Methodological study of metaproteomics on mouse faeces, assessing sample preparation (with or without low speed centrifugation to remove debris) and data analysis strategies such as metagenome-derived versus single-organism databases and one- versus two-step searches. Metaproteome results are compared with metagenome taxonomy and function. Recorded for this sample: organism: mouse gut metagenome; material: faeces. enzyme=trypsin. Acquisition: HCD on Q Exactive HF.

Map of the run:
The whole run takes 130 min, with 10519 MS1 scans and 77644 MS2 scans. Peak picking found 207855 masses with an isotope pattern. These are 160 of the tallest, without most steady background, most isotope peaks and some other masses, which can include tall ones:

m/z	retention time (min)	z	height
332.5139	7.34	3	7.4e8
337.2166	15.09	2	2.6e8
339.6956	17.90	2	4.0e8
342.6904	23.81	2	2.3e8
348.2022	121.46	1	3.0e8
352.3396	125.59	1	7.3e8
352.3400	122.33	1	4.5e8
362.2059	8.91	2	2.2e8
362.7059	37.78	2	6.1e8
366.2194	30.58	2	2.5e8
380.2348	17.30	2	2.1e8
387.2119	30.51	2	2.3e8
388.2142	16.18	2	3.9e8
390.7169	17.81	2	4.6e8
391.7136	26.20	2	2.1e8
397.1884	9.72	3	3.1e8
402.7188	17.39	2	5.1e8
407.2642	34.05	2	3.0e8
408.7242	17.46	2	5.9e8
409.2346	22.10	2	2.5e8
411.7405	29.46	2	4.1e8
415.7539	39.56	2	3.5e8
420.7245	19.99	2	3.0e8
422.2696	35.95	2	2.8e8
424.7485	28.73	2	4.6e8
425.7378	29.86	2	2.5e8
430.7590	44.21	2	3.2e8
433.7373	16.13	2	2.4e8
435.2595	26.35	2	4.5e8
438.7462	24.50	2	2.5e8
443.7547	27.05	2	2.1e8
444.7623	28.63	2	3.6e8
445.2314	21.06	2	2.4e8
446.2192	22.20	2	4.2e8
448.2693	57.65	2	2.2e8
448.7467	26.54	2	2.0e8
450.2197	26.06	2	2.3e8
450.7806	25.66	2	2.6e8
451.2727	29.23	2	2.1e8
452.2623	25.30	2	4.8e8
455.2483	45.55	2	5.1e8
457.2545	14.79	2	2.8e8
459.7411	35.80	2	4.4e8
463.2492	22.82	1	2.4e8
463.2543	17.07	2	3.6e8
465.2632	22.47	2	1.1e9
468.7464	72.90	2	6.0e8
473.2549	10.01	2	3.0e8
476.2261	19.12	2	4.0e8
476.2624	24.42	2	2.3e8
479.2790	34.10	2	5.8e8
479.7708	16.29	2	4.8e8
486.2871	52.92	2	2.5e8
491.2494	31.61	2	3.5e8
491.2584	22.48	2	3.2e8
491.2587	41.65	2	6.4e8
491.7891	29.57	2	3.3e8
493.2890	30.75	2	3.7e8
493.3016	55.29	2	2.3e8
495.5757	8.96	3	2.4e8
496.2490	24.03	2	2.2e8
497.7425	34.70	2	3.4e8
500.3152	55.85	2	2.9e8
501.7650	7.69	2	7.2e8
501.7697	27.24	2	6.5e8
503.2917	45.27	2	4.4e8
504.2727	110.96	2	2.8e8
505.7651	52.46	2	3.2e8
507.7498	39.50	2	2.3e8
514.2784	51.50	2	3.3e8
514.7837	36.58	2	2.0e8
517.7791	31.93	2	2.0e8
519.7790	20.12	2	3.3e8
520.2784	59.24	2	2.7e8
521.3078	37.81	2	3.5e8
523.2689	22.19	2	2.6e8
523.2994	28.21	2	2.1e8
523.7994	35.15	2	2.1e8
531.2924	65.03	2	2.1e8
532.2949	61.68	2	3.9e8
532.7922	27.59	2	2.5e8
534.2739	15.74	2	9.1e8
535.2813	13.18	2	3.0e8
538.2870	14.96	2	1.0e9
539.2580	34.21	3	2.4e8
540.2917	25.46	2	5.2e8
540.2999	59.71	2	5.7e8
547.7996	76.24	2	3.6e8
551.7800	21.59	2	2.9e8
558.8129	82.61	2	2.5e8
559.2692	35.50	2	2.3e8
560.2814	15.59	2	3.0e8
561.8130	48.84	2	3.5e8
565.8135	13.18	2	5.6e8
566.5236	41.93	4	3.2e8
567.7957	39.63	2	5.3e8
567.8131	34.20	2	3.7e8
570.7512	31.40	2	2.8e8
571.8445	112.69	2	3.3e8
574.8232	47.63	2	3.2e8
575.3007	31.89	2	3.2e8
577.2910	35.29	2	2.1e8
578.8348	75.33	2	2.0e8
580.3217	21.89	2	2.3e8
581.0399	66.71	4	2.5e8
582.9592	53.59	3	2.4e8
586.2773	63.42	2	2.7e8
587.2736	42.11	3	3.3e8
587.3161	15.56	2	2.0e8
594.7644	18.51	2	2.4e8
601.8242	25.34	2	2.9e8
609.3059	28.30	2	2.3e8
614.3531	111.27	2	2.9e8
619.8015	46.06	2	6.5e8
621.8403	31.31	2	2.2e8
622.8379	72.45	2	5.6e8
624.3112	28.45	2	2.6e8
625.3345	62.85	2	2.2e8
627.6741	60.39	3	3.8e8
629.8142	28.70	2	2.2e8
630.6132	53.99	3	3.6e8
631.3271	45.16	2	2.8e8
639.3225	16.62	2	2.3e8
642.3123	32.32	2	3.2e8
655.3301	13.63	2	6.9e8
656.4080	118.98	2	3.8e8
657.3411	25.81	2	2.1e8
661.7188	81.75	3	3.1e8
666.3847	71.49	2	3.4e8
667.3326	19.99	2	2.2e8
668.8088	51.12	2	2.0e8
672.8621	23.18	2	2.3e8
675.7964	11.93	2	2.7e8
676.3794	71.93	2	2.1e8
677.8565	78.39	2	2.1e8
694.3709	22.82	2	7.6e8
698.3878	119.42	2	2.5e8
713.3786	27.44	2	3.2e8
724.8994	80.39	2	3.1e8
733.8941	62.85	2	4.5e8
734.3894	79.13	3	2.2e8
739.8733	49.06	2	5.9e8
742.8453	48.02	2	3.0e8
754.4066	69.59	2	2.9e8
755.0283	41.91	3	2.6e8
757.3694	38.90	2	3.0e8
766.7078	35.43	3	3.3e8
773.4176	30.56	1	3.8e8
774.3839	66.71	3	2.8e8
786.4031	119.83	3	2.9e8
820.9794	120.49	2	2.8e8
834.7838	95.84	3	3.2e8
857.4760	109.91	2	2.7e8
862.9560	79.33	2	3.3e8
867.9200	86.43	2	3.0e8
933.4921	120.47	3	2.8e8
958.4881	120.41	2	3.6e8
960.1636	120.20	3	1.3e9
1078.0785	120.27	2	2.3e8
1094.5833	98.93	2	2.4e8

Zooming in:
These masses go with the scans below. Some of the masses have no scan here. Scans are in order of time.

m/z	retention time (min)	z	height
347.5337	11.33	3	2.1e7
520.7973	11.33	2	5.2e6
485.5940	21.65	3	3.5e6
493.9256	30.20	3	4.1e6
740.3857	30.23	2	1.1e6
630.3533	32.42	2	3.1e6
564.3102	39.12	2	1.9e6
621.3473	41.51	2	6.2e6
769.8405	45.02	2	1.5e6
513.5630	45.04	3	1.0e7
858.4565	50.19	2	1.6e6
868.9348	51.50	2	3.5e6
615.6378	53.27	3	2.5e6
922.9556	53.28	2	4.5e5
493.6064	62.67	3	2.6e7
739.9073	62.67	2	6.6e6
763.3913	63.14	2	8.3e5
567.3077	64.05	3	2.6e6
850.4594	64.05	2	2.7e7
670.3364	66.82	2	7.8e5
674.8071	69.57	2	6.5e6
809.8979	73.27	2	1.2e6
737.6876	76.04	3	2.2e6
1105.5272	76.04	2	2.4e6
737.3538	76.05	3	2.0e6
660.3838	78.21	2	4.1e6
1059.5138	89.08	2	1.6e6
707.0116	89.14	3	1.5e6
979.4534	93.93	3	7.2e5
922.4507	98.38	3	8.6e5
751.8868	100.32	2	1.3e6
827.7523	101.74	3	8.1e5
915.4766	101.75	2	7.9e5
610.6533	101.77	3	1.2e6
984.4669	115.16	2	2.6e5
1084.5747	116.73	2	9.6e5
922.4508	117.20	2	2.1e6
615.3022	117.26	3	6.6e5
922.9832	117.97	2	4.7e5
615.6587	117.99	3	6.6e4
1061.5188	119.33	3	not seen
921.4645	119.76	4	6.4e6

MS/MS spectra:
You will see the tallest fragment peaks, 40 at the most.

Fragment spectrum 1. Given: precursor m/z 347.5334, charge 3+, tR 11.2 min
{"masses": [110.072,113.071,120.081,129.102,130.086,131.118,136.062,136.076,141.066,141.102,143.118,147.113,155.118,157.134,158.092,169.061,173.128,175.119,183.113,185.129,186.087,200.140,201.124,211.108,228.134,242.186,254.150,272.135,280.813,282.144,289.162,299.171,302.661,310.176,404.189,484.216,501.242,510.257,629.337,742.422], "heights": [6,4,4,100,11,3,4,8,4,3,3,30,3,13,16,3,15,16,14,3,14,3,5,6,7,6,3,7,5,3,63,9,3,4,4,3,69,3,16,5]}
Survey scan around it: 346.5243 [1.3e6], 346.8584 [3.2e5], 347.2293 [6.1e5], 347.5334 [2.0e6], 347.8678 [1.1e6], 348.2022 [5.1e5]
Sequence: LNALKPDNR
Match confidence: 0.99
Fragment matches: 175.119 y1 +R; 289.162 y2 +N; 404.189 y3 +D; 501.242 y4 +P; 629.337 y5 +K; 742.422 y6 +L; 228.134 b2 +LN; 299.171 b3 +A; 158.092 y1-17; 272.135 y2-17; 484.216 y4-17; 211.108 b2-17; 282.144 b3-17; 200.140 a2; 157.134 internal AL-28; 185.129 internal AL; 186.087 internal NA; 242.186 internal LK

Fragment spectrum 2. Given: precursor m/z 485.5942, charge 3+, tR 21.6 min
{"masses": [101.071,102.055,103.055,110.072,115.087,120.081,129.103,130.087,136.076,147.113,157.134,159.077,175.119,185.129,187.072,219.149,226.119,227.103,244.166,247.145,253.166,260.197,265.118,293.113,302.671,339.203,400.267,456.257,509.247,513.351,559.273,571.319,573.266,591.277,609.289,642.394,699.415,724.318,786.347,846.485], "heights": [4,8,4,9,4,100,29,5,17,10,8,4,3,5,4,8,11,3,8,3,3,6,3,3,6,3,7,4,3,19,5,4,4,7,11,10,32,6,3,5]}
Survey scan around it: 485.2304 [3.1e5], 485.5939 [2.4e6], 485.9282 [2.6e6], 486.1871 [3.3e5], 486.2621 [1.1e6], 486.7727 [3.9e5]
Sequence: KYESTFGEIRPK
Match confidence: 0.99
Fragment matches: 147.113 y1 +K; 244.166 y2 +P; 400.267 y3 +R; 513.351 y4 +I; 642.394 y5 +E; 699.415 y6 +G; 846.485 y7 +F; 609.289 b5; 129.103 y1-18; 130.087 y1-17; 591.277 b5-18; 159.077 internal GE-28; 187.072 internal GE; 265.118 internal YE-28; 293.113 internal YE; 456.257 internal GEIR; 102.055 immonium E; 120.081 immonium F; 136.076 immonium Y

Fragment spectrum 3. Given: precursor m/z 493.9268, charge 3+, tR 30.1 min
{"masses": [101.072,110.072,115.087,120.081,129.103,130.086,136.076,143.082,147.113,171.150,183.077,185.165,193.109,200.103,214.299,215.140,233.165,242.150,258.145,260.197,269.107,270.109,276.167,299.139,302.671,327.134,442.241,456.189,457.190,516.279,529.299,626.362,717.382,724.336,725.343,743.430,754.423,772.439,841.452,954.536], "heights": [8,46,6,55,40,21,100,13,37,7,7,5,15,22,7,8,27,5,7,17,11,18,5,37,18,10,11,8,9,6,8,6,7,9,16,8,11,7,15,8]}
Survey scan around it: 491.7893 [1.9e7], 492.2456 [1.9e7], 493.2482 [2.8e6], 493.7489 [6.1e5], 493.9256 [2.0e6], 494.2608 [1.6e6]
Sequence: YYAQLSGAAIHSAK
Match confidence: 0.99
Fragment matches: 147.113 y1 +K; 442.241 y4 +HSA; 626.362 y6 +AI; 754.423 y8 +GA; 841.452 y9 +S; 954.536 y10 +L; 327.134 b2 +YY; 129.103 y1-18; 130.086 y1-17; 299.139 a2; 115.087 internal AA-28; 143.082 internal AA; 200.103 internal AQ; 242.150 internal QL; 258.145 internal LSG; 101.072 immonium Q; 110.072 immonium H; 136.076 immonium Y

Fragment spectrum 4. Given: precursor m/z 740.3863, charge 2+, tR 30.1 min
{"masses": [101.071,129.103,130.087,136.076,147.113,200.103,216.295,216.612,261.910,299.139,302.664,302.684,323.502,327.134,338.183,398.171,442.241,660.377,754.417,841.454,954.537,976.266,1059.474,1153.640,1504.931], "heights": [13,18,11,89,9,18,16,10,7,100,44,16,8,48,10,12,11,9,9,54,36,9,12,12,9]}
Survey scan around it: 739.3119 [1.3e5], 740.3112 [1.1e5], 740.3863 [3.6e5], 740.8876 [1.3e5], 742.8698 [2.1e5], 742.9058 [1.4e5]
The same neutral mass as scan 3, in a different charge state and at about the same time. The peaks in common include scan 3's b2, y1, y4, y8, y9 and y10.
Sequence: YYAQLSGAAIHSAK
Match confidence: 0.99
Fragment matches: 147.113 y1 +K; 442.241 y4 +HSA; 754.417 y8; 841.454 y9 +S; 954.537 y10 +L; 1153.640 y12 +AQ; 327.134 b2 +YY; 398.171 b3 +A; 129.103 y1-18; 130.087 y1-17; 299.139 a2; 200.103 internal AQ; 338.183 internal IHS; 101.071 immonium Q; 136.076 immonium Y

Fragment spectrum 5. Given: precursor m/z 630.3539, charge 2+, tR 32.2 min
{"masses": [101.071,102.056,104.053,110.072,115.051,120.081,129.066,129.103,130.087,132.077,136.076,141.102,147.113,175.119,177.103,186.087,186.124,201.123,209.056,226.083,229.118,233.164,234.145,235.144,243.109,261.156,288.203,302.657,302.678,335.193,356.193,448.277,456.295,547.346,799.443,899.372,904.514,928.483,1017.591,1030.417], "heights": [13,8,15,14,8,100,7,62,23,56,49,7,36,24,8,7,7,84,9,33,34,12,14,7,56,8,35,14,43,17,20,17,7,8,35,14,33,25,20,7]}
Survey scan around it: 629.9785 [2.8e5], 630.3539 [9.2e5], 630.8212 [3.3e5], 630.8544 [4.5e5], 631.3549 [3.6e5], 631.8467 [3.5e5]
Sequence: NQLTQQVLTSK
Match confidence: 0.99
Fragment matches: 147.113 y1 +K; 234.145 y2 +S; 335.193 y3 +T; 448.277 y4 +L; 547.346 y5 +V; 904.514 y8 +TQQ; 1017.591 y9 +L; 243.109 b2 +NQ; 356.193 b3 +L; 129.103 y1-18; 130.087 y1-17; 226.083 b2-17; 101.071 immonium Q

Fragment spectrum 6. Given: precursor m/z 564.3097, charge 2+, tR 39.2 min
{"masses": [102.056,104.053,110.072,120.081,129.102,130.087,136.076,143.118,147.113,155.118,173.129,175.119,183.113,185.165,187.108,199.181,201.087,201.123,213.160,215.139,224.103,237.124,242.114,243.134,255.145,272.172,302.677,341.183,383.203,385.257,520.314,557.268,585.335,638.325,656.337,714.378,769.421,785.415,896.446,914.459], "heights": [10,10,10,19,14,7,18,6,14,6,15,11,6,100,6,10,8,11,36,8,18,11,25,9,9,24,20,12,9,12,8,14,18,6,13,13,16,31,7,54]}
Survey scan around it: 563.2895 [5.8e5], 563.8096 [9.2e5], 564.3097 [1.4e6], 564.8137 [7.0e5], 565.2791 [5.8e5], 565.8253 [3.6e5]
Sequence: VIEAEAELPR as its M+1 isotope
Match confidence: 0.99
Fragment matches: 175.119 y1 +R; 272.172 y2 +P; 385.257 y3 +L; 585.335 y5 +AE; 714.378 y6 +E; 785.415 y7 +A; 914.459 y8 +E; 213.160 b2 +VI; 255.145 y2-17; 896.446 y8-18; 185.165 a2; 201.087 internal EA; 215.139 internal IE-28; 243.134 internal IE; 102.056 immonium E

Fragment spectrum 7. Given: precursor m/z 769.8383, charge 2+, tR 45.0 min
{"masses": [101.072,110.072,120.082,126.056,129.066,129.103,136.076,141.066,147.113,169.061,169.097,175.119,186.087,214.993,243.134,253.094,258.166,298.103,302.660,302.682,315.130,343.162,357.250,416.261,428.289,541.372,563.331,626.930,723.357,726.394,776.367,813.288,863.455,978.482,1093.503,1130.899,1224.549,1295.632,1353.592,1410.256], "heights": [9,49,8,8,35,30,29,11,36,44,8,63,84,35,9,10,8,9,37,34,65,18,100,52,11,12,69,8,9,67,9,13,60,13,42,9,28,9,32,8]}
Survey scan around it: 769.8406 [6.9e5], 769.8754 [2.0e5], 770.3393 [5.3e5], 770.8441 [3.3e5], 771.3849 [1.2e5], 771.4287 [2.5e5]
Sequence: GQEMDDHYFGAIR
Match confidence: 0.99
Fragment matches: 175.119 y1 +R; 416.261 y4 +GAI; 563.331 y5 +F; 726.394 y6 +Y; 863.455 y7 +H; 978.482 y8 +D; 1093.503 y9 +D; 1224.549 y10 +M; 1353.592 y11 +E; 186.087 b2 +GQ; 315.130 b3 +E; 813.288 b7; 169.061 b2-17; 298.103 b3-17; 129.066 internal GA; 253.094 internal DH; 101.072 immonium Q; 110.072 immonium H; 120.082 immonium F; 136.076 immonium Y

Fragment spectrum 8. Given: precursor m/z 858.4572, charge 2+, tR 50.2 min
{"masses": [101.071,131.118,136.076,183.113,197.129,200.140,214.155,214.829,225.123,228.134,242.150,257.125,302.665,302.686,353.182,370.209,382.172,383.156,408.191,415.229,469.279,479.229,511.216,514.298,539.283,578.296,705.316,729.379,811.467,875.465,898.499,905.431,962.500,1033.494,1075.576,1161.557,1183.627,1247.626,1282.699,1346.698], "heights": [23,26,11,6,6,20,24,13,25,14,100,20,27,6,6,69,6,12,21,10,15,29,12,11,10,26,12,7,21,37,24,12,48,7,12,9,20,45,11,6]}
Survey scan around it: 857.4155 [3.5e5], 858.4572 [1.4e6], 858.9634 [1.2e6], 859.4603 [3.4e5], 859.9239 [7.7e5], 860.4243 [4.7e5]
Sequence: IQQVGDISPTVVAGGM(ox)K
Match confidence: 0.99
Fragment matches: 408.191 y4; 479.229 y5 +A; 578.296 y6 +V; 875.465 y9 +PTV; 962.500 y10 +S; 1075.576 y11 +I; 1247.626 y13 +GD; 1346.698 y14 +V; 242.150 b2 +IQ; 370.209 b3 +Q; 469.279 b4 +V; 415.229 y5-64; 514.298 y6-64; 811.467 y9-64; 898.499 y10-64; 1183.627 y13-64; 1282.699 y14-64; 225.123 b2-17; 353.182 b3-17; 214.155 a2; 200.140 internal QV-28; 228.134 internal QV; 257.125 internal QQ; 101.071 immonium Q

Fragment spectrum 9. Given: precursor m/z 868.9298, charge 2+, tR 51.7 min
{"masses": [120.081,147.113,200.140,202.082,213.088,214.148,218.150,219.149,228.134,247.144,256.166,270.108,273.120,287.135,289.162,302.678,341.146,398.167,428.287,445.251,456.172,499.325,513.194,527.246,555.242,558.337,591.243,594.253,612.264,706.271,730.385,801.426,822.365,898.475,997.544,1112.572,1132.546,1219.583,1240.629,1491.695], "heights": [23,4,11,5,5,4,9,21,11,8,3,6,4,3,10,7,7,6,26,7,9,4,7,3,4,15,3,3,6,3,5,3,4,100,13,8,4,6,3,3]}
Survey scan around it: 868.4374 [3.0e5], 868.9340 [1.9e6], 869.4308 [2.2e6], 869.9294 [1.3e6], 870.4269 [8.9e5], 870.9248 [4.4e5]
Sequence: NLGPDQDVPAGDIGVGGR
Match confidence: 0.75
Fragment matches: 289.162 y3 +GGR; 445.251 y5 +GV; 558.337 y6 +I; 730.385 y8 +GD; 801.426 y9 +A; 898.475 y10 +P; 997.544 y11 +V; 1112.572 y12 +D; 1240.629 y13 +Q; 228.134 b2 +NL; 822.365 b8-17; 200.140 a2; 213.088 internal PD; 270.108 internal GPD; 341.146 internal PDQ; 398.167 internal GPDQ; 456.172 internal PDQD; 555.242 internal PDQDV

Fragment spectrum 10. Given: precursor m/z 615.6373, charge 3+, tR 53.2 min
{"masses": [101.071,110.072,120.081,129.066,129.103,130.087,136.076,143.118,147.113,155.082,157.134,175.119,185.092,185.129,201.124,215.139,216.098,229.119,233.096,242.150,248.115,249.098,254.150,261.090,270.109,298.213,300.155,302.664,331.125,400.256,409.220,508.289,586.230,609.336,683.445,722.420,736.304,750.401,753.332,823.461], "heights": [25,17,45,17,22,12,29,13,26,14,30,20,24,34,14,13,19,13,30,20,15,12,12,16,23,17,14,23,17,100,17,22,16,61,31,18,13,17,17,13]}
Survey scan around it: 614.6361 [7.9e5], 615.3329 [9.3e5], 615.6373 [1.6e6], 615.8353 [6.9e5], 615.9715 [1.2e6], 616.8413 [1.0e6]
Sequence: QHPDFQPGDTITVAYR
Match confidence: 0.90
Fragment matches: 175.119 y1 +R; 409.220 y3 +AY; 508.289 y4 +V; 609.336 y5 +T; 722.420 y6 +I; 823.461 y7 +T; 753.332 b6; 248.115 b2-18; 249.098 b2-17; 736.304 b6-17; 101.071 a1; 270.109 internal PGD; 110.072 immonium H; 120.081 immonium F; 136.076 immonium Y

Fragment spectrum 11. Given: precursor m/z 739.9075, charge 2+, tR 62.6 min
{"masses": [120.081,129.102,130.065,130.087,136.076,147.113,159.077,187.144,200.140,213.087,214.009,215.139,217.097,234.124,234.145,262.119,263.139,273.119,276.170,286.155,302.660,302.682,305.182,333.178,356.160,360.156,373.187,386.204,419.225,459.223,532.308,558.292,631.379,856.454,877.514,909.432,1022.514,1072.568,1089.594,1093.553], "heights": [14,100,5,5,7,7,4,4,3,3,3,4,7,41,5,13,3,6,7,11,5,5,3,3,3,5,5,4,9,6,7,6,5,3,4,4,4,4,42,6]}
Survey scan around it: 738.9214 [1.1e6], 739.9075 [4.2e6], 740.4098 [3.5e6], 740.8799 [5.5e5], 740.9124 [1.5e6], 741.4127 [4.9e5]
Sequence: NFKPDFVVLNASK
Match confidence: 0.99
Fragment matches: 147.113 y1 +K; 234.145 y2 +S; 305.182 y3 +A; 419.225 y4 +N; 532.308 y5 +L; 631.379 y6 +V; 877.514 y8 +FV; 1089.594 y10 +PD; 262.119 b2 +NF; 129.102 y1-18; 130.087 y1-17; 1072.568 y10-17; 373.187 b3-17; 234.124 a2; 159.077 internal AS; 213.087 internal PD; 273.119 internal NAS; 276.170 internal FK; 360.156 internal PDF; 386.204 internal LNAS; 459.223 internal PDFV; 558.292 internal PDFVV; 120.081 immonium F

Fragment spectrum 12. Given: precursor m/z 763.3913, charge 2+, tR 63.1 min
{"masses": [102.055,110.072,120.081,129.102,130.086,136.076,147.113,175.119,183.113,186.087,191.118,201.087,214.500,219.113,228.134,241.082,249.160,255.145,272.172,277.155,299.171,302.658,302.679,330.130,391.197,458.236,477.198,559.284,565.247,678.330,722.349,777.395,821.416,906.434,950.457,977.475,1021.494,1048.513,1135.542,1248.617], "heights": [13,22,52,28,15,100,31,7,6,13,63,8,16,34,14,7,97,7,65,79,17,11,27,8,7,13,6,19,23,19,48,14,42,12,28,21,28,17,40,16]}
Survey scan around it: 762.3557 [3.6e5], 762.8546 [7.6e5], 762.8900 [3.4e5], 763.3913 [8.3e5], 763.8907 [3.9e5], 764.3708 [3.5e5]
Sequence: LYLNAEVYTGEPR as its M+1 isotope
Match confidence: 0.99
Fragment matches: 175.119 y1 +R; 272.172 y2 +P; 458.236 y4 +GE; 559.284 y5 +T; 722.349 y6 +Y; 821.416 y7 +V; 950.457 y8 +E; 1021.494 y9 +A; 1135.542 y10 +N; 1248.617 y11 +L; 277.155 b2 +LY; 255.145 y2-17; 249.160 a2; 186.087 internal NA; 201.087 internal AE; 228.134 internal LN; 299.171 internal LNA; 391.197 internal YLN; 102.055 immonium E; 136.076 immonium Y

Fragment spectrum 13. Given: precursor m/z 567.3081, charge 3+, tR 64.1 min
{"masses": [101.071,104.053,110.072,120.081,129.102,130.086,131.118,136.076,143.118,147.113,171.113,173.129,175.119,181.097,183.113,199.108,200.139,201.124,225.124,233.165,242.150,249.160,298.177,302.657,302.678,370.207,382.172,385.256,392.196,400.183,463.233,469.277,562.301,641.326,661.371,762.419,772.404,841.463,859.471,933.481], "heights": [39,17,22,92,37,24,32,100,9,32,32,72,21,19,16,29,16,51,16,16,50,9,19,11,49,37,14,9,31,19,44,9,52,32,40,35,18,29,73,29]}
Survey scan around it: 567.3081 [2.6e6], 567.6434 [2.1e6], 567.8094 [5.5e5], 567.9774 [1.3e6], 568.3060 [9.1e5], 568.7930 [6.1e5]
Against scan 8, the neutral mass is about 16.00 Da lighter. Shared peaks include scan 8's b2, b3 and b4. Shifted by that mass: scan 8's y4 to 392.196, y5 to 463.233, y6 to 562.301, y9 to 859.471.
Sequence: IQQVGDISPTVVAGGMK
Match confidence: 0.99
Fragment matches: 147.113 y1 +K; 392.196 y4 +GGM; 463.233 y5 +A; 562.301 y6 +V; 661.371 y7 +V; 762.419 y8 +T; 859.471 y9 +P; 242.150 b2 +IQ; 370.207 b3 +Q; 469.277 b4 +V; 641.326 b6 +GD; 129.102 y1-18; 130.086 y1-17; 841.463 y9-18; 225.124 b2-17; 143.118 internal VA-28; 171.113 internal VA; 173.129 internal IS-28; 181.097 internal PT-18; 183.113 internal IS-18; 199.108 internal PT; 201.124 internal IS; 298.177 internal ISP; 400.183 internal QVGD; 101.071 immonium Q; 104.053 immonium M

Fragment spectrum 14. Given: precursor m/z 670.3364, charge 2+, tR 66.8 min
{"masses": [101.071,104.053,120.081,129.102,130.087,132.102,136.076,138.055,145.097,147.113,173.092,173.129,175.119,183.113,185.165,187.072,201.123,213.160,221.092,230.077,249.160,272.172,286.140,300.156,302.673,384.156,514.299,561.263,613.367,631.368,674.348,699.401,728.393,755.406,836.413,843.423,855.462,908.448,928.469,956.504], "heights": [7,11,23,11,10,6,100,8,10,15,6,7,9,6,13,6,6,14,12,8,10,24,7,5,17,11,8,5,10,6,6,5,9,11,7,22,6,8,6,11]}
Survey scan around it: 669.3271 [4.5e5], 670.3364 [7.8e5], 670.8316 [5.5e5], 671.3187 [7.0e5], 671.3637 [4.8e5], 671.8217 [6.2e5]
Sequence: YGYIDDVIEPR
Match confidence: 0.90
Fragment matches: 175.119 y1 +R; 272.172 y2 +P; 514.299 y4 +IE; 613.367 y5 +V; 728.393 y6 +D; 843.423 y7 +D; 956.504 y8 +I; 221.092 b2 +YG; 384.156 b3 +Y; 185.165 internal VI-28; 213.160 internal VI; 136.076 immonium Y

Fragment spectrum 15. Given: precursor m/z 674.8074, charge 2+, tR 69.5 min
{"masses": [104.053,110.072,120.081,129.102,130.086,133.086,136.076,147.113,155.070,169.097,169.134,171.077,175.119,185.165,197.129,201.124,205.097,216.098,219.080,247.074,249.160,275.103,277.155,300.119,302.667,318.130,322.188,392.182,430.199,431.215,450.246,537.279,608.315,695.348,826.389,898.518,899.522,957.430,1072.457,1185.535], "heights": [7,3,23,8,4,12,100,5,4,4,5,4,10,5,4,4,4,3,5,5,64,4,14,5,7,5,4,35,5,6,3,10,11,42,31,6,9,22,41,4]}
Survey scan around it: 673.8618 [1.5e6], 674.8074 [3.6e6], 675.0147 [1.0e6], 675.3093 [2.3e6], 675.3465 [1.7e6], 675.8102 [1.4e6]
Sequence: YLDMMSASQFR
Match confidence: 0.99
Fragment matches: 175.119 y1 +R; 322.188 y2 +F; 450.246 y3 +Q; 537.279 y4 +S; 608.315 y5 +A; 695.348 y6 +S; 826.389 y7 +M; 957.430 y8 +M; 1072.457 y9 +D; 1185.535 y10 +L; 277.155 b2 +YL; 392.182 b3 +D; 249.160 a2; 216.098 internal SQ; 219.080 internal MS; 247.074 internal DM; 104.053 immonium M; 120.081 immonium F; 136.076 immonium Y

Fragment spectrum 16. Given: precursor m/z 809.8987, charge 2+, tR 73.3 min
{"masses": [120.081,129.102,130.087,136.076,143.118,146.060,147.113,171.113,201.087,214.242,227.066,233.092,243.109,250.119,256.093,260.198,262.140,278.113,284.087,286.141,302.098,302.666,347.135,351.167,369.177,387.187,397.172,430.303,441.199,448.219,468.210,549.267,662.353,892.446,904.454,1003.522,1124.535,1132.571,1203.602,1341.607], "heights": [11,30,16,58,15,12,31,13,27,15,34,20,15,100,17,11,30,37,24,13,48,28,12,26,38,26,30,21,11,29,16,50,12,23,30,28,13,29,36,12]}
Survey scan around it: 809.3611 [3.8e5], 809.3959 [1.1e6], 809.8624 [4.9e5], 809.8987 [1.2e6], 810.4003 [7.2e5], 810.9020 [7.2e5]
Sequence: EDGLAEVNQITWDK as its M+1 isotope
Match confidence: 0.99
Fragment matches: 147.113 y1 +K; 262.140 y2 +D; 448.219 y3 +W; 549.267 y4 +T; 662.353 y5 +I; 904.454 y7 +NQ; 1003.522 y8 +V; 1132.571 y9 +E; 1203.602 y10 +A; 302.098 b3 +EDG; 129.102 y1-18; 130.087 y1-17; 227.066 b2-18; 284.087 b3-18; 397.172 b4-18; 468.210 b5-18; 143.118 internal GL-28; 171.113 internal GL; 201.087 internal AE; 243.109 internal NQ; 286.141 internal DGL

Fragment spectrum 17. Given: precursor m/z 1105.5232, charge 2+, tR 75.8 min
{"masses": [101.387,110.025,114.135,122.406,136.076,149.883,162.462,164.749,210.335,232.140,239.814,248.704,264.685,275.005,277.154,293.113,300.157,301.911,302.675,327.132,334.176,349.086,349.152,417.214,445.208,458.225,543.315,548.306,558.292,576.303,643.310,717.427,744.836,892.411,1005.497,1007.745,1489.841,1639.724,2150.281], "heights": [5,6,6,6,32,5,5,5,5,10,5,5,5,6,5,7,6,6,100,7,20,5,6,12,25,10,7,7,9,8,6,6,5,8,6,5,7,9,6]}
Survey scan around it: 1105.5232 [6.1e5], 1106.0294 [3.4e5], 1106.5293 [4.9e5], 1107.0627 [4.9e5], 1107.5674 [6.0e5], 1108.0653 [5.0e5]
Sequence: LSAEGLPMQDYIASNSTAEGR
Match confidence: 0.90
Fragment matches: 232.140 y2 +GR; 892.411 y9; 1005.497 y10 +I; 1639.724 y15; 458.225 b5; 136.076 immonium Y

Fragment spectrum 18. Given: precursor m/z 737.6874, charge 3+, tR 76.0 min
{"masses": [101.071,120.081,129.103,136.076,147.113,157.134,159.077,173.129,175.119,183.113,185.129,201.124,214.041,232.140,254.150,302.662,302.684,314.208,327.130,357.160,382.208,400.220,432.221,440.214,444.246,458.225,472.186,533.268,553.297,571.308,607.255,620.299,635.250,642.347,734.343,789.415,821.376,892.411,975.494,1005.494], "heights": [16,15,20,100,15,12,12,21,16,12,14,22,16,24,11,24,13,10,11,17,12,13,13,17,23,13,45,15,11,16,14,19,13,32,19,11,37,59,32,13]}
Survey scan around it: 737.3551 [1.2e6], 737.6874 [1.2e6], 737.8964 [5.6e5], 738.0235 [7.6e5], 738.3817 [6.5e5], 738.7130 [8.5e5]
Sequence: LSAEGLPMQDYIASNSTAEGR as its M+1 isotope
Match confidence: 0.98
Fragment matches: 175.119 y1 +R; 232.140 y2 +G; 432.221 y4 +AE; 533.268 y5 +T; 620.299 y6 +S; 734.343 y7 +N; 821.376 y8 +S; 892.411 y9 +A; 1005.494 y10 +I; 201.124 b2 +LS; 458.225 b5 +AEG; 571.308 b6 +L; 183.113 b2-18; 254.150 b3-18; 440.214 b5-18; 553.297 b6-18; 173.129 a2; 157.134 internal IA-28; 159.077 internal SA; 185.129 internal IA; 357.160 internal PMQ; 472.186 internal PMQD; 635.250 internal PMQDY; 101.071 immonium Q; 136.076 immonium Y

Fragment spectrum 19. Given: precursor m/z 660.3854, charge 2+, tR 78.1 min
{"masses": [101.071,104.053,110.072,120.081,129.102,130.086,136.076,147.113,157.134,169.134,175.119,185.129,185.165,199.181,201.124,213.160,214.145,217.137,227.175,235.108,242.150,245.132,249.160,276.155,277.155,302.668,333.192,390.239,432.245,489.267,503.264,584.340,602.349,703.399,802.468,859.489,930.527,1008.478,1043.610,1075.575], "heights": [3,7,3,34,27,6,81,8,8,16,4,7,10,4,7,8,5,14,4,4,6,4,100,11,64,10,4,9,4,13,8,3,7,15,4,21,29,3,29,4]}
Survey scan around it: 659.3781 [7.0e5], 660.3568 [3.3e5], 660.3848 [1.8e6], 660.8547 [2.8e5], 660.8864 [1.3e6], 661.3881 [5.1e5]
Sequence: YIIAGVTLGGVKE
Match confidence: 0.99
Fragment matches: 276.155 y2 +KE; 432.245 y4 +GV; 489.267 y5 +G; 602.349 y6 +L; 703.399 y7 +T; 802.468 y8 +V; 859.489 y9 +G; 930.527 y10 +A; 1043.610 y11 +I; 277.155 b2 +YI; 390.239 b3 +I; 584.340 y6-18; 249.160 a2; 157.134 internal IA-28; 185.129 internal IA; 199.181 internal II-28; 201.124 internal VT; 227.175 internal II; 242.150 internal IAG; 136.076 immonium Y

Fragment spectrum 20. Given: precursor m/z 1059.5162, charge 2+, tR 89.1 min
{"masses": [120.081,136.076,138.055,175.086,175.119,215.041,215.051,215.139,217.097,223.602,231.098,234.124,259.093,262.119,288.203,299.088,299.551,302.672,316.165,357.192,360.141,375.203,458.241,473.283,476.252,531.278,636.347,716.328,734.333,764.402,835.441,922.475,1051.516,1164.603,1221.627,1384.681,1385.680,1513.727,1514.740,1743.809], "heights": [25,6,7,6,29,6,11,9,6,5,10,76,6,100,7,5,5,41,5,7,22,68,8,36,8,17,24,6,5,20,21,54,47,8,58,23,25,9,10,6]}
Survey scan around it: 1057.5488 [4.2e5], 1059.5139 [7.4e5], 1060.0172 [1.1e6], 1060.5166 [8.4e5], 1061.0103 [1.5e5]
Sequence: NFITEEYGLESAQYGQIR
Match confidence: 0.99
Fragment matches: 175.119 y1 +R; 288.203 y2 +I; 473.283 y4 +GQ; 636.347 y5 +Y; 764.402 y6 +Q; 835.441 y7 +A; 922.475 y8 +S; 1051.516 y9 +E; 1164.603 y10 +L; 1221.627 y11 +G; 1384.681 y12 +Y; 1513.727 y13 +E; 1743.809 y15 +TE; 262.119 b2 +NF; 375.203 b3 +I; 476.252 b4 +T; 734.333 b6 +EE; 357.192 b3-18; 458.241 b4-18; 716.328 b6-18; 234.124 a2; 215.139 internal IT; 231.098 internal TE; 259.093 internal EE; 360.141 internal TEE; 120.081 immonium F; 136.076 immonium Y; 1385.680 y12 iso1; 1514.740 y13 iso1

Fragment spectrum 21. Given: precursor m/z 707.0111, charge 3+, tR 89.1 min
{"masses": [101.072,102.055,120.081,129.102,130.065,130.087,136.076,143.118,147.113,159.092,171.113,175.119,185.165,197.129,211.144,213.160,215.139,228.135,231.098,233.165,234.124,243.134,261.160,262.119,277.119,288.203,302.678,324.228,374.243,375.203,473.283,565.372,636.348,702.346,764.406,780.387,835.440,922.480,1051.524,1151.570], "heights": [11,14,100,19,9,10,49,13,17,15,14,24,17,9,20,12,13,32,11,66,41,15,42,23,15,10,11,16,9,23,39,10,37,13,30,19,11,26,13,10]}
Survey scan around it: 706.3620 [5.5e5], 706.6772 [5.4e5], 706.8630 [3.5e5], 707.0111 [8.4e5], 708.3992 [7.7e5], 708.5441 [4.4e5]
Sequence: NFITEEYGLESAQYGQIR as its M+1 isotope
Match confidence: 0.99
Fragment matches: 175.119 y1 +R; 288.203 y2 +I; 473.283 y4 +GQ; 636.348 y5 +Y; 764.406 y6 +Q; 835.440 y7 +A; 922.480 y8 +S; 1051.524 y9 +E; 262.119 b2 +NF; 375.203 b3 +I; 234.124 a2; 143.118 internal GL-28; 171.113 internal GL; 197.129 internal IT-18; 215.139 internal IT; 231.098 internal TE; 233.165 internal FI-28; 243.134 internal LE; 261.160 internal FI; 101.072 immonium Q; 102.055 immonium E; 120.081 immonium F; 136.076 immonium Y

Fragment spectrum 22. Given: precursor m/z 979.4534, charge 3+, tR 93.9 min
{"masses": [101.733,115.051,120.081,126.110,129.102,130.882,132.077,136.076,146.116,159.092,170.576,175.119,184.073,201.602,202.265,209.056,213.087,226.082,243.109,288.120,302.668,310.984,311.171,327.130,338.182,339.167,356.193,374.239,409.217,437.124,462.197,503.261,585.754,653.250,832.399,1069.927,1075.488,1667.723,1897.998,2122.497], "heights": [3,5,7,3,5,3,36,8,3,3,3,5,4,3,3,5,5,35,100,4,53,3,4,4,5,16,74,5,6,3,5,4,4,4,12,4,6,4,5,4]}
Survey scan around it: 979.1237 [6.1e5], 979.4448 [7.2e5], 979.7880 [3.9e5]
Sequence: NQLFPDNYYLTNFTENEGTGAHAYR as its M+1 isotope
Match confidence: 0.85
Fragment matches: 175.119 y1 +R; 338.182 y2 +Y; 409.217 y3 +A; 832.399 y8; 1075.488 y10 +NE; 1667.723 y15; 243.109 b2 +NQ; 356.193 b3 +L; 503.261 b4 +F; 226.082 b2-17; 339.167 b3-17; 213.087 internal PD; 288.120 internal EGT; 327.130 internal YY; 120.081 immonium F; 136.076 immonium Y

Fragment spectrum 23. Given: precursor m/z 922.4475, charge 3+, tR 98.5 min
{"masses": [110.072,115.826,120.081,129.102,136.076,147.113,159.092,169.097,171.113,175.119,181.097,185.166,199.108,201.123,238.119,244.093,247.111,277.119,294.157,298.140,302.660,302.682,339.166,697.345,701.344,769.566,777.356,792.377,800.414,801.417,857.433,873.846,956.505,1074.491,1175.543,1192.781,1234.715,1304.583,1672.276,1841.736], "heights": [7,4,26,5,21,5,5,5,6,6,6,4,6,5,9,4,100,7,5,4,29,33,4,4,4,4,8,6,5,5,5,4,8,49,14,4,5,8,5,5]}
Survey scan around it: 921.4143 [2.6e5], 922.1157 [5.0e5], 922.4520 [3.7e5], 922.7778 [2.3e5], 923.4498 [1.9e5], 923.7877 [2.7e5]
Sequence: LMHGVYVGVTGPTFETPAEYEFYR as its M+2 isotope
Match confidence: 0.90
Fragment matches: 175.119 y1 +R; 777.356 y5; 1074.491 y8 +PAE; 1175.543 y9 +T; 1304.583 y10 +E; 701.344 b6; 800.414 b7 +V; 857.433 b8 +G; 956.505 b9 +V; 294.157 internal HGV; 298.140 internal PAE; 110.072 immonium H; 120.081 immonium F; 136.076 immonium Y; 801.417 b7 iso1

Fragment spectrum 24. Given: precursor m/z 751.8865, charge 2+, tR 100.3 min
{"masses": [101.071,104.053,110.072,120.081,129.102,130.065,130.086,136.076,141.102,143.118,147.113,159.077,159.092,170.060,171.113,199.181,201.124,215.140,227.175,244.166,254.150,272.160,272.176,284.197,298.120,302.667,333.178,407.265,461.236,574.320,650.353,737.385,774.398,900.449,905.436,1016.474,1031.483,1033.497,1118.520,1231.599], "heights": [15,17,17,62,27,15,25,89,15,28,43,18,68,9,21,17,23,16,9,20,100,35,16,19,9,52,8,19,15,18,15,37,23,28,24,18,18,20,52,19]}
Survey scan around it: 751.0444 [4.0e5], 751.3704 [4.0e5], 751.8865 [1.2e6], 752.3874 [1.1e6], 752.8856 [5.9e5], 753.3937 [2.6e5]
Sequence: ASILSMYSGADFIK
Match confidence: 0.99
Fragment matches: 147.113 y1 +K; 407.265 y3 +FI; 650.353 y6 +GAD; 737.385 y7 +S; 900.449 y8 +Y; 1031.483 y9 +M; 1118.520 y10 +S; 1231.599 y11 +L; 159.077 b2 +AS; 272.160 b3 +I; 129.102 y1-18; 130.086 y1-17; 254.150 b3-18; 244.166 a3; 199.181 internal IL-28; 201.124 internal SI; 227.175 internal IL; 104.053 immonium M; 120.081 immonium F; 136.076 immonium Y

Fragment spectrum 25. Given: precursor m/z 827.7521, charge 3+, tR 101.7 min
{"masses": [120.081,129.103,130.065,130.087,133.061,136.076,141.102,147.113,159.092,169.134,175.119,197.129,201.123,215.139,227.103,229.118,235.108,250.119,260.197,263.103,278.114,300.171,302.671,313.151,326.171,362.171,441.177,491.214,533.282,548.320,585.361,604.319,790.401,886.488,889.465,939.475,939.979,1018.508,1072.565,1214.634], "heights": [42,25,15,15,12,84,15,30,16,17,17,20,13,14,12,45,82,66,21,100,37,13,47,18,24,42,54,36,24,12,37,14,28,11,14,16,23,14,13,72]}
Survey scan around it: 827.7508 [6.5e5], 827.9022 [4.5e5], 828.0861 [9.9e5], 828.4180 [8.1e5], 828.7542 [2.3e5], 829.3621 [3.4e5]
Sequence: DFVELPSQINEHWATEPEVLK
Match confidence: 0.90
Fragment matches: 147.113 y1 +K; 260.197 y2 +L; 585.361 y5 +PEV; 886.488 y8 +ATE; 1072.565 y9 +W; 939.475 y16^2; 263.103 b2 +DF; 362.171 b3 +V; 491.214 b4 +E; 129.103 y1-18; 130.087 y1-17; 235.108 a2; 313.151 internal PSQ; 326.171 internal PEV; 120.081 immonium F; 159.092 immonium W; 939.979 y16^2 iso1

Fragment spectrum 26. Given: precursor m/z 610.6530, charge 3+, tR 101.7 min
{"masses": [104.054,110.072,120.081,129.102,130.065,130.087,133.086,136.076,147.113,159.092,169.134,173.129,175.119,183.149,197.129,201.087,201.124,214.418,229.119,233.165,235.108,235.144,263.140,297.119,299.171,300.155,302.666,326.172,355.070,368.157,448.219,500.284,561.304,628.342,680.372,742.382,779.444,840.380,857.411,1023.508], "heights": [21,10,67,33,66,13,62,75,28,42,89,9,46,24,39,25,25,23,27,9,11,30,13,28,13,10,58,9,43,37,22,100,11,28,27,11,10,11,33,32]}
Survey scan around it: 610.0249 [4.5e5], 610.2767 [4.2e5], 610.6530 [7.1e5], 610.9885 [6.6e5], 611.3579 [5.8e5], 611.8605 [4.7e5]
Sequence: VYNALIDAIDNGAPLDR
Match confidence: 0.99
Fragment matches: 175.119 y1 +R; 500.284 y4 +PLD; 628.342 y6 +GA; 742.382 y7 +N; 857.411 y8 +D; 263.140 b2 +VY; 448.219 b4 +NA; 561.304 b5 +L; 840.380 y8-17; 235.144 a2; 299.171 internal NAL; 300.155 internal IDA; 326.172 internal PLD; 136.076 immonium Y

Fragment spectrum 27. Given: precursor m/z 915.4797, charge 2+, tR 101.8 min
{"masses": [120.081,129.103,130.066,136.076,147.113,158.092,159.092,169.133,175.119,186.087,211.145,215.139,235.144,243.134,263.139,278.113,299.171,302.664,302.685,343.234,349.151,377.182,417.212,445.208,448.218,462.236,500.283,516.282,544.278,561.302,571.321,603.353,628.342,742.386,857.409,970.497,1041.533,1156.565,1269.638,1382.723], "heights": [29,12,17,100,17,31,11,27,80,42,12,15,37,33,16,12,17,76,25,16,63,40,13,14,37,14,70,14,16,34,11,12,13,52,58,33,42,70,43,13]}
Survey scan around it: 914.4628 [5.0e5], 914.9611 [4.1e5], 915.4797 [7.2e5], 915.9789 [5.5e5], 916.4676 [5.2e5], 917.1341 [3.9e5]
Same neutral mass as scan 26, at another charge and at about the same time. Recurring here: scan 26's b2, b4, b5, y1, y4, y6, y7 and y8.
Sequence: VYNALIDAIDNGAPLDR
Match confidence: 0.99
Fragment matches: 175.119 y1 +R; 500.283 y4 +PLD; 571.321 y5 +A; 628.342 y6 +G; 742.386 y7 +N; 857.409 y8 +D; 970.497 y9 +I; 1041.533 y10 +A; 1156.565 y11 +D; 1269.638 y12 +I; 1382.723 y13 +L; 263.139 b2 +VY; 377.182 b3 +N; 448.218 b4 +A; 561.302 b5 +L; 158.092 y1-17; 544.278 b5-17; 235.144 a2; 186.087 internal NA; 211.145 internal PL; 278.113 internal YN; 299.171 internal NAL; 349.151 internal YNA; 462.236 internal YNAL; 136.076 immonium Y

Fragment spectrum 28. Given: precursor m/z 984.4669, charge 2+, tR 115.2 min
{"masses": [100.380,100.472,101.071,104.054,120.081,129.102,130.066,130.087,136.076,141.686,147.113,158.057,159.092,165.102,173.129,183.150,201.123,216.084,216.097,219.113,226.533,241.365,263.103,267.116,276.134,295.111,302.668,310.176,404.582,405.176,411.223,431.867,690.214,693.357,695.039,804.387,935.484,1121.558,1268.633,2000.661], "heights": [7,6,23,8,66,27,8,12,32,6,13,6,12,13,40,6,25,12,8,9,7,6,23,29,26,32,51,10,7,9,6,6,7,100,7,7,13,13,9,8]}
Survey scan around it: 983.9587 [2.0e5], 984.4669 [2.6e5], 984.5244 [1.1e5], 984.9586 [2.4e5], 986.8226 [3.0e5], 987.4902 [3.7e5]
Sequence: YMFQEFWLEPGQTYK as its M+1 isotope
Match confidence: 0.98
Fragment matches: 147.113 y1 +K; 310.176 y2 +Y; 411.223 y3 +T; 693.357 y6 +PGQ; 935.484 y8 +LE; 1121.558 y9 +W; 1268.633 y10 +F; 295.111 b2 +YM; 129.102 y1-18; 130.087 y1-17; 804.387 y7-18; 267.116 a2; 276.134 internal FQ; 405.176 internal FQE; 101.071 immonium Q; 104.054 immonium M; 120.081 immonium F; 136.076 immonium Y; 159.092 immonium W

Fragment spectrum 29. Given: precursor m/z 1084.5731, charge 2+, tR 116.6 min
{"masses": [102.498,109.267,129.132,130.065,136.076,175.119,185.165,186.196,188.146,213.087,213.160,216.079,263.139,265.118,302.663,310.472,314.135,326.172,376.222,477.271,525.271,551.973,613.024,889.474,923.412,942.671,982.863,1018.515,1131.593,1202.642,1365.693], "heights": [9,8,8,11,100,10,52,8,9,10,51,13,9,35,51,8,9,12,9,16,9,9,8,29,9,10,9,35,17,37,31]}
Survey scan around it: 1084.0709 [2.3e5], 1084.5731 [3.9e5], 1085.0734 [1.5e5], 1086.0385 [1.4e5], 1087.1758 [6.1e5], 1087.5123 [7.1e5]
Sequence: LVYTPDIYAIELTVNGETR as its M+1 isotope
Match confidence: 0.99
Fragment matches: 175.119 y1 +R; 889.474 y8; 1018.515 y9 +E; 1131.593 y10 +I; 1202.642 y11 +A; 1365.693 y12 +Y; 213.160 b2 +LV; 376.222 b3 +Y; 477.271 b4 +T; 185.165 a2; 213.087 internal PD; 263.139 internal VY; 265.118 internal YT; 314.135 internal TPD; 326.172 internal PDI; 136.076 immonium Y

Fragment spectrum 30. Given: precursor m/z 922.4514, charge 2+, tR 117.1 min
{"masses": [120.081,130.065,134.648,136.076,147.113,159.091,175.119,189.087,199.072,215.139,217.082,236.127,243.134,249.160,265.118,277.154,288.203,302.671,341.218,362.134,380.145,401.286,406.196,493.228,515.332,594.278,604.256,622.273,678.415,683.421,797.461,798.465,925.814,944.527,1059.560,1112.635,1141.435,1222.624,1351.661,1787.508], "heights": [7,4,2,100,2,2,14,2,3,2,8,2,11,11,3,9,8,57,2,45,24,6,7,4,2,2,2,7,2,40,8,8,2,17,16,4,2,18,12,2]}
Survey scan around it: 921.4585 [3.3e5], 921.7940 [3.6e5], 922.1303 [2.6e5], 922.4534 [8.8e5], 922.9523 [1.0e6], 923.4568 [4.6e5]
Sequence: DTYLEYDFNPANLIR
Match confidence: 0.99
Fragment matches: 175.119 y1 +R; 288.203 y2 +I; 401.286 y3 +L; 515.332 y4 +N; 683.421 y6 +PA; 797.461 y7 +N; 944.527 y8 +F; 1059.560 y9 +D; 1222.624 y10 +Y; 1351.661 y11 +E; 217.082 b2 +DT; 380.145 b3 +Y; 493.228 b4 +L; 622.273 b5 +E; 199.072 b2-18; 362.134 b3-18; 604.256 b5-18; 189.087 a2; 594.278 a5; 215.139 internal LE-28; 243.134 internal LE; 249.160 internal YL-28; 265.118 internal TY; 277.154 internal YL; 341.218 internal NLI; 406.196 internal YLE; 120.081 immonium F; 136.076 immonium Y; 798.465 y7 iso1

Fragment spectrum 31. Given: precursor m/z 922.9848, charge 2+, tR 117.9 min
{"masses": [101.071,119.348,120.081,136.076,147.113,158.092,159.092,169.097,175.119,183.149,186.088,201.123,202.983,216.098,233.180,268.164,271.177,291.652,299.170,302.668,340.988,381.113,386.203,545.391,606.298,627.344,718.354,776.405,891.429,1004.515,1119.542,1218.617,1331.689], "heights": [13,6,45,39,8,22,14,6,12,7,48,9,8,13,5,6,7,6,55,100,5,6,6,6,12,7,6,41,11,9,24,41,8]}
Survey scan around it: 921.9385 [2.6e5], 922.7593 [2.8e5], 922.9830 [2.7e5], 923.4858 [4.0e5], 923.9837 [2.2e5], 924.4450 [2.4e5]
Sequence: NALSQIVDIDGIWSGTR
Match confidence: 0.99
Fragment matches: 175.119 y1 +R; 606.298 y5; 776.405 y7 +GI; 891.429 y8 +D; 1004.515 y9 +I; 1119.542 y10 +D; 1218.617 y11 +V; 1331.689 y12 +I; 186.088 b2 +NA; 299.170 b3 +L; 386.203 b4 +S; 627.344 b6 +QI; 158.092 a2; 271.177 a3; 201.123 internal LS; 216.098 internal SQ; 101.071 immonium Q; 159.092 immonium W

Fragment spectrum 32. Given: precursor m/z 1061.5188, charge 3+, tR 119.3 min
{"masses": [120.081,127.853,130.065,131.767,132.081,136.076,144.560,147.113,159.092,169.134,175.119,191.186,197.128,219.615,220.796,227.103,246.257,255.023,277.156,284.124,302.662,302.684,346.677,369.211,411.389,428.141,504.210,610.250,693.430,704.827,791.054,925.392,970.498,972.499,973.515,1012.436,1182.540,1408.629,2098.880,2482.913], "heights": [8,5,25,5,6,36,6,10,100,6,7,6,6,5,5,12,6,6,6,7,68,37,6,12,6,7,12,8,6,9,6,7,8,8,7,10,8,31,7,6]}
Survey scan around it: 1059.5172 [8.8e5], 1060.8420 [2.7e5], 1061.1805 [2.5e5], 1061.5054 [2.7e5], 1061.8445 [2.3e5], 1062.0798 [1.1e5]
Sequence: no peptide assigned

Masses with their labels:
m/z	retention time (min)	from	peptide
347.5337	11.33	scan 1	LNALKPDNR
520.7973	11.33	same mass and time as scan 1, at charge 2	LNALKPDNR
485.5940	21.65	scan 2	KYESTFGEIRPK
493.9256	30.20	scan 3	YYAQLSGAAIHSAK
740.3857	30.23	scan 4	YYAQLSGAAIHSAK
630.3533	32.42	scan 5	NQLTQQVLTSK
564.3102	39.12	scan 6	VIEAEAELPR as its M+1 isotope
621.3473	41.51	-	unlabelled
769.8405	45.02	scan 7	GQEMDDHYFGAIR
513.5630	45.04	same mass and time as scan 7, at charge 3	GQEMDDHYFGAIR
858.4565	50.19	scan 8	IQQVGDISPTVVAGGM(ox)K
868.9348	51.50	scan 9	NLGPDQDVPAGDIGVGGR (uncertain)
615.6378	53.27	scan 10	QHPDFQPGDTITVAYR
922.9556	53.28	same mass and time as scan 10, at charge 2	QHPDFQPGDTITVAYR
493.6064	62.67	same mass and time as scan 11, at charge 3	NFKPDFVVLNASK
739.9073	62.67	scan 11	NFKPDFVVLNASK
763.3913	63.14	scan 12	LYLNAEVYTGEPR as its M+1 isotope
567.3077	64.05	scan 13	IQQVGDISPTVVAGGMK
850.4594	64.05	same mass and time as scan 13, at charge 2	IQQVGDISPTVVAGGMK
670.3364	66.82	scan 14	YGYIDDVIEPR
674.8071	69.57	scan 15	YLDMMSASQFR
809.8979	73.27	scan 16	EDGLAEVNQITWDK as its M+1 isotope
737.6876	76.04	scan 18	LSAEGLPMQDYIASNSTAEGR as its M+1 isotope
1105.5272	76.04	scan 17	LSAEGLPMQDYIASNSTAEGR
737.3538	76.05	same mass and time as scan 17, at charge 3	LSAEGLPMQDYIASNSTAEGR
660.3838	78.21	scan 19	YIIAGVTLGGVKE
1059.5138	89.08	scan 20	NFITEEYGLESAQYGQIR
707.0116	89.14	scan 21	NFITEEYGLESAQYGQIR as its M+1 isotope
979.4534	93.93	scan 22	NQLFPDNYYLTNFTENEGTGAHAYR as its M+1 isotope
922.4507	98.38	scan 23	LMHGVYVGVTGPTFETPAEYEFYR as its M+2 isotope
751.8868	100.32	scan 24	ASILSMYSGADFIK
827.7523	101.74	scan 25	DFVELPSQINEHWATEPEVLK
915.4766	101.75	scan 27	VYNALIDAIDNGAPLDR
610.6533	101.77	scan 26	VYNALIDAIDNGAPLDR
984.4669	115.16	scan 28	YMFQEFWLEPGQTYK as its M+1 isotope
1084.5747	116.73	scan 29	LVYTPDIYAIELTVNGETR as its M+1 isotope
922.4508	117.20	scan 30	DTYLEYDFNPANLIR
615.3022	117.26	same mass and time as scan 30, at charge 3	DTYLEYDFNPANLIR
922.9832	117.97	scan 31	NALSQIVDIDGIWSGTR
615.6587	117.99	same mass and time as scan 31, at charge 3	NALSQIVDIDGIWSGTR
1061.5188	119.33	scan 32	unlabelled
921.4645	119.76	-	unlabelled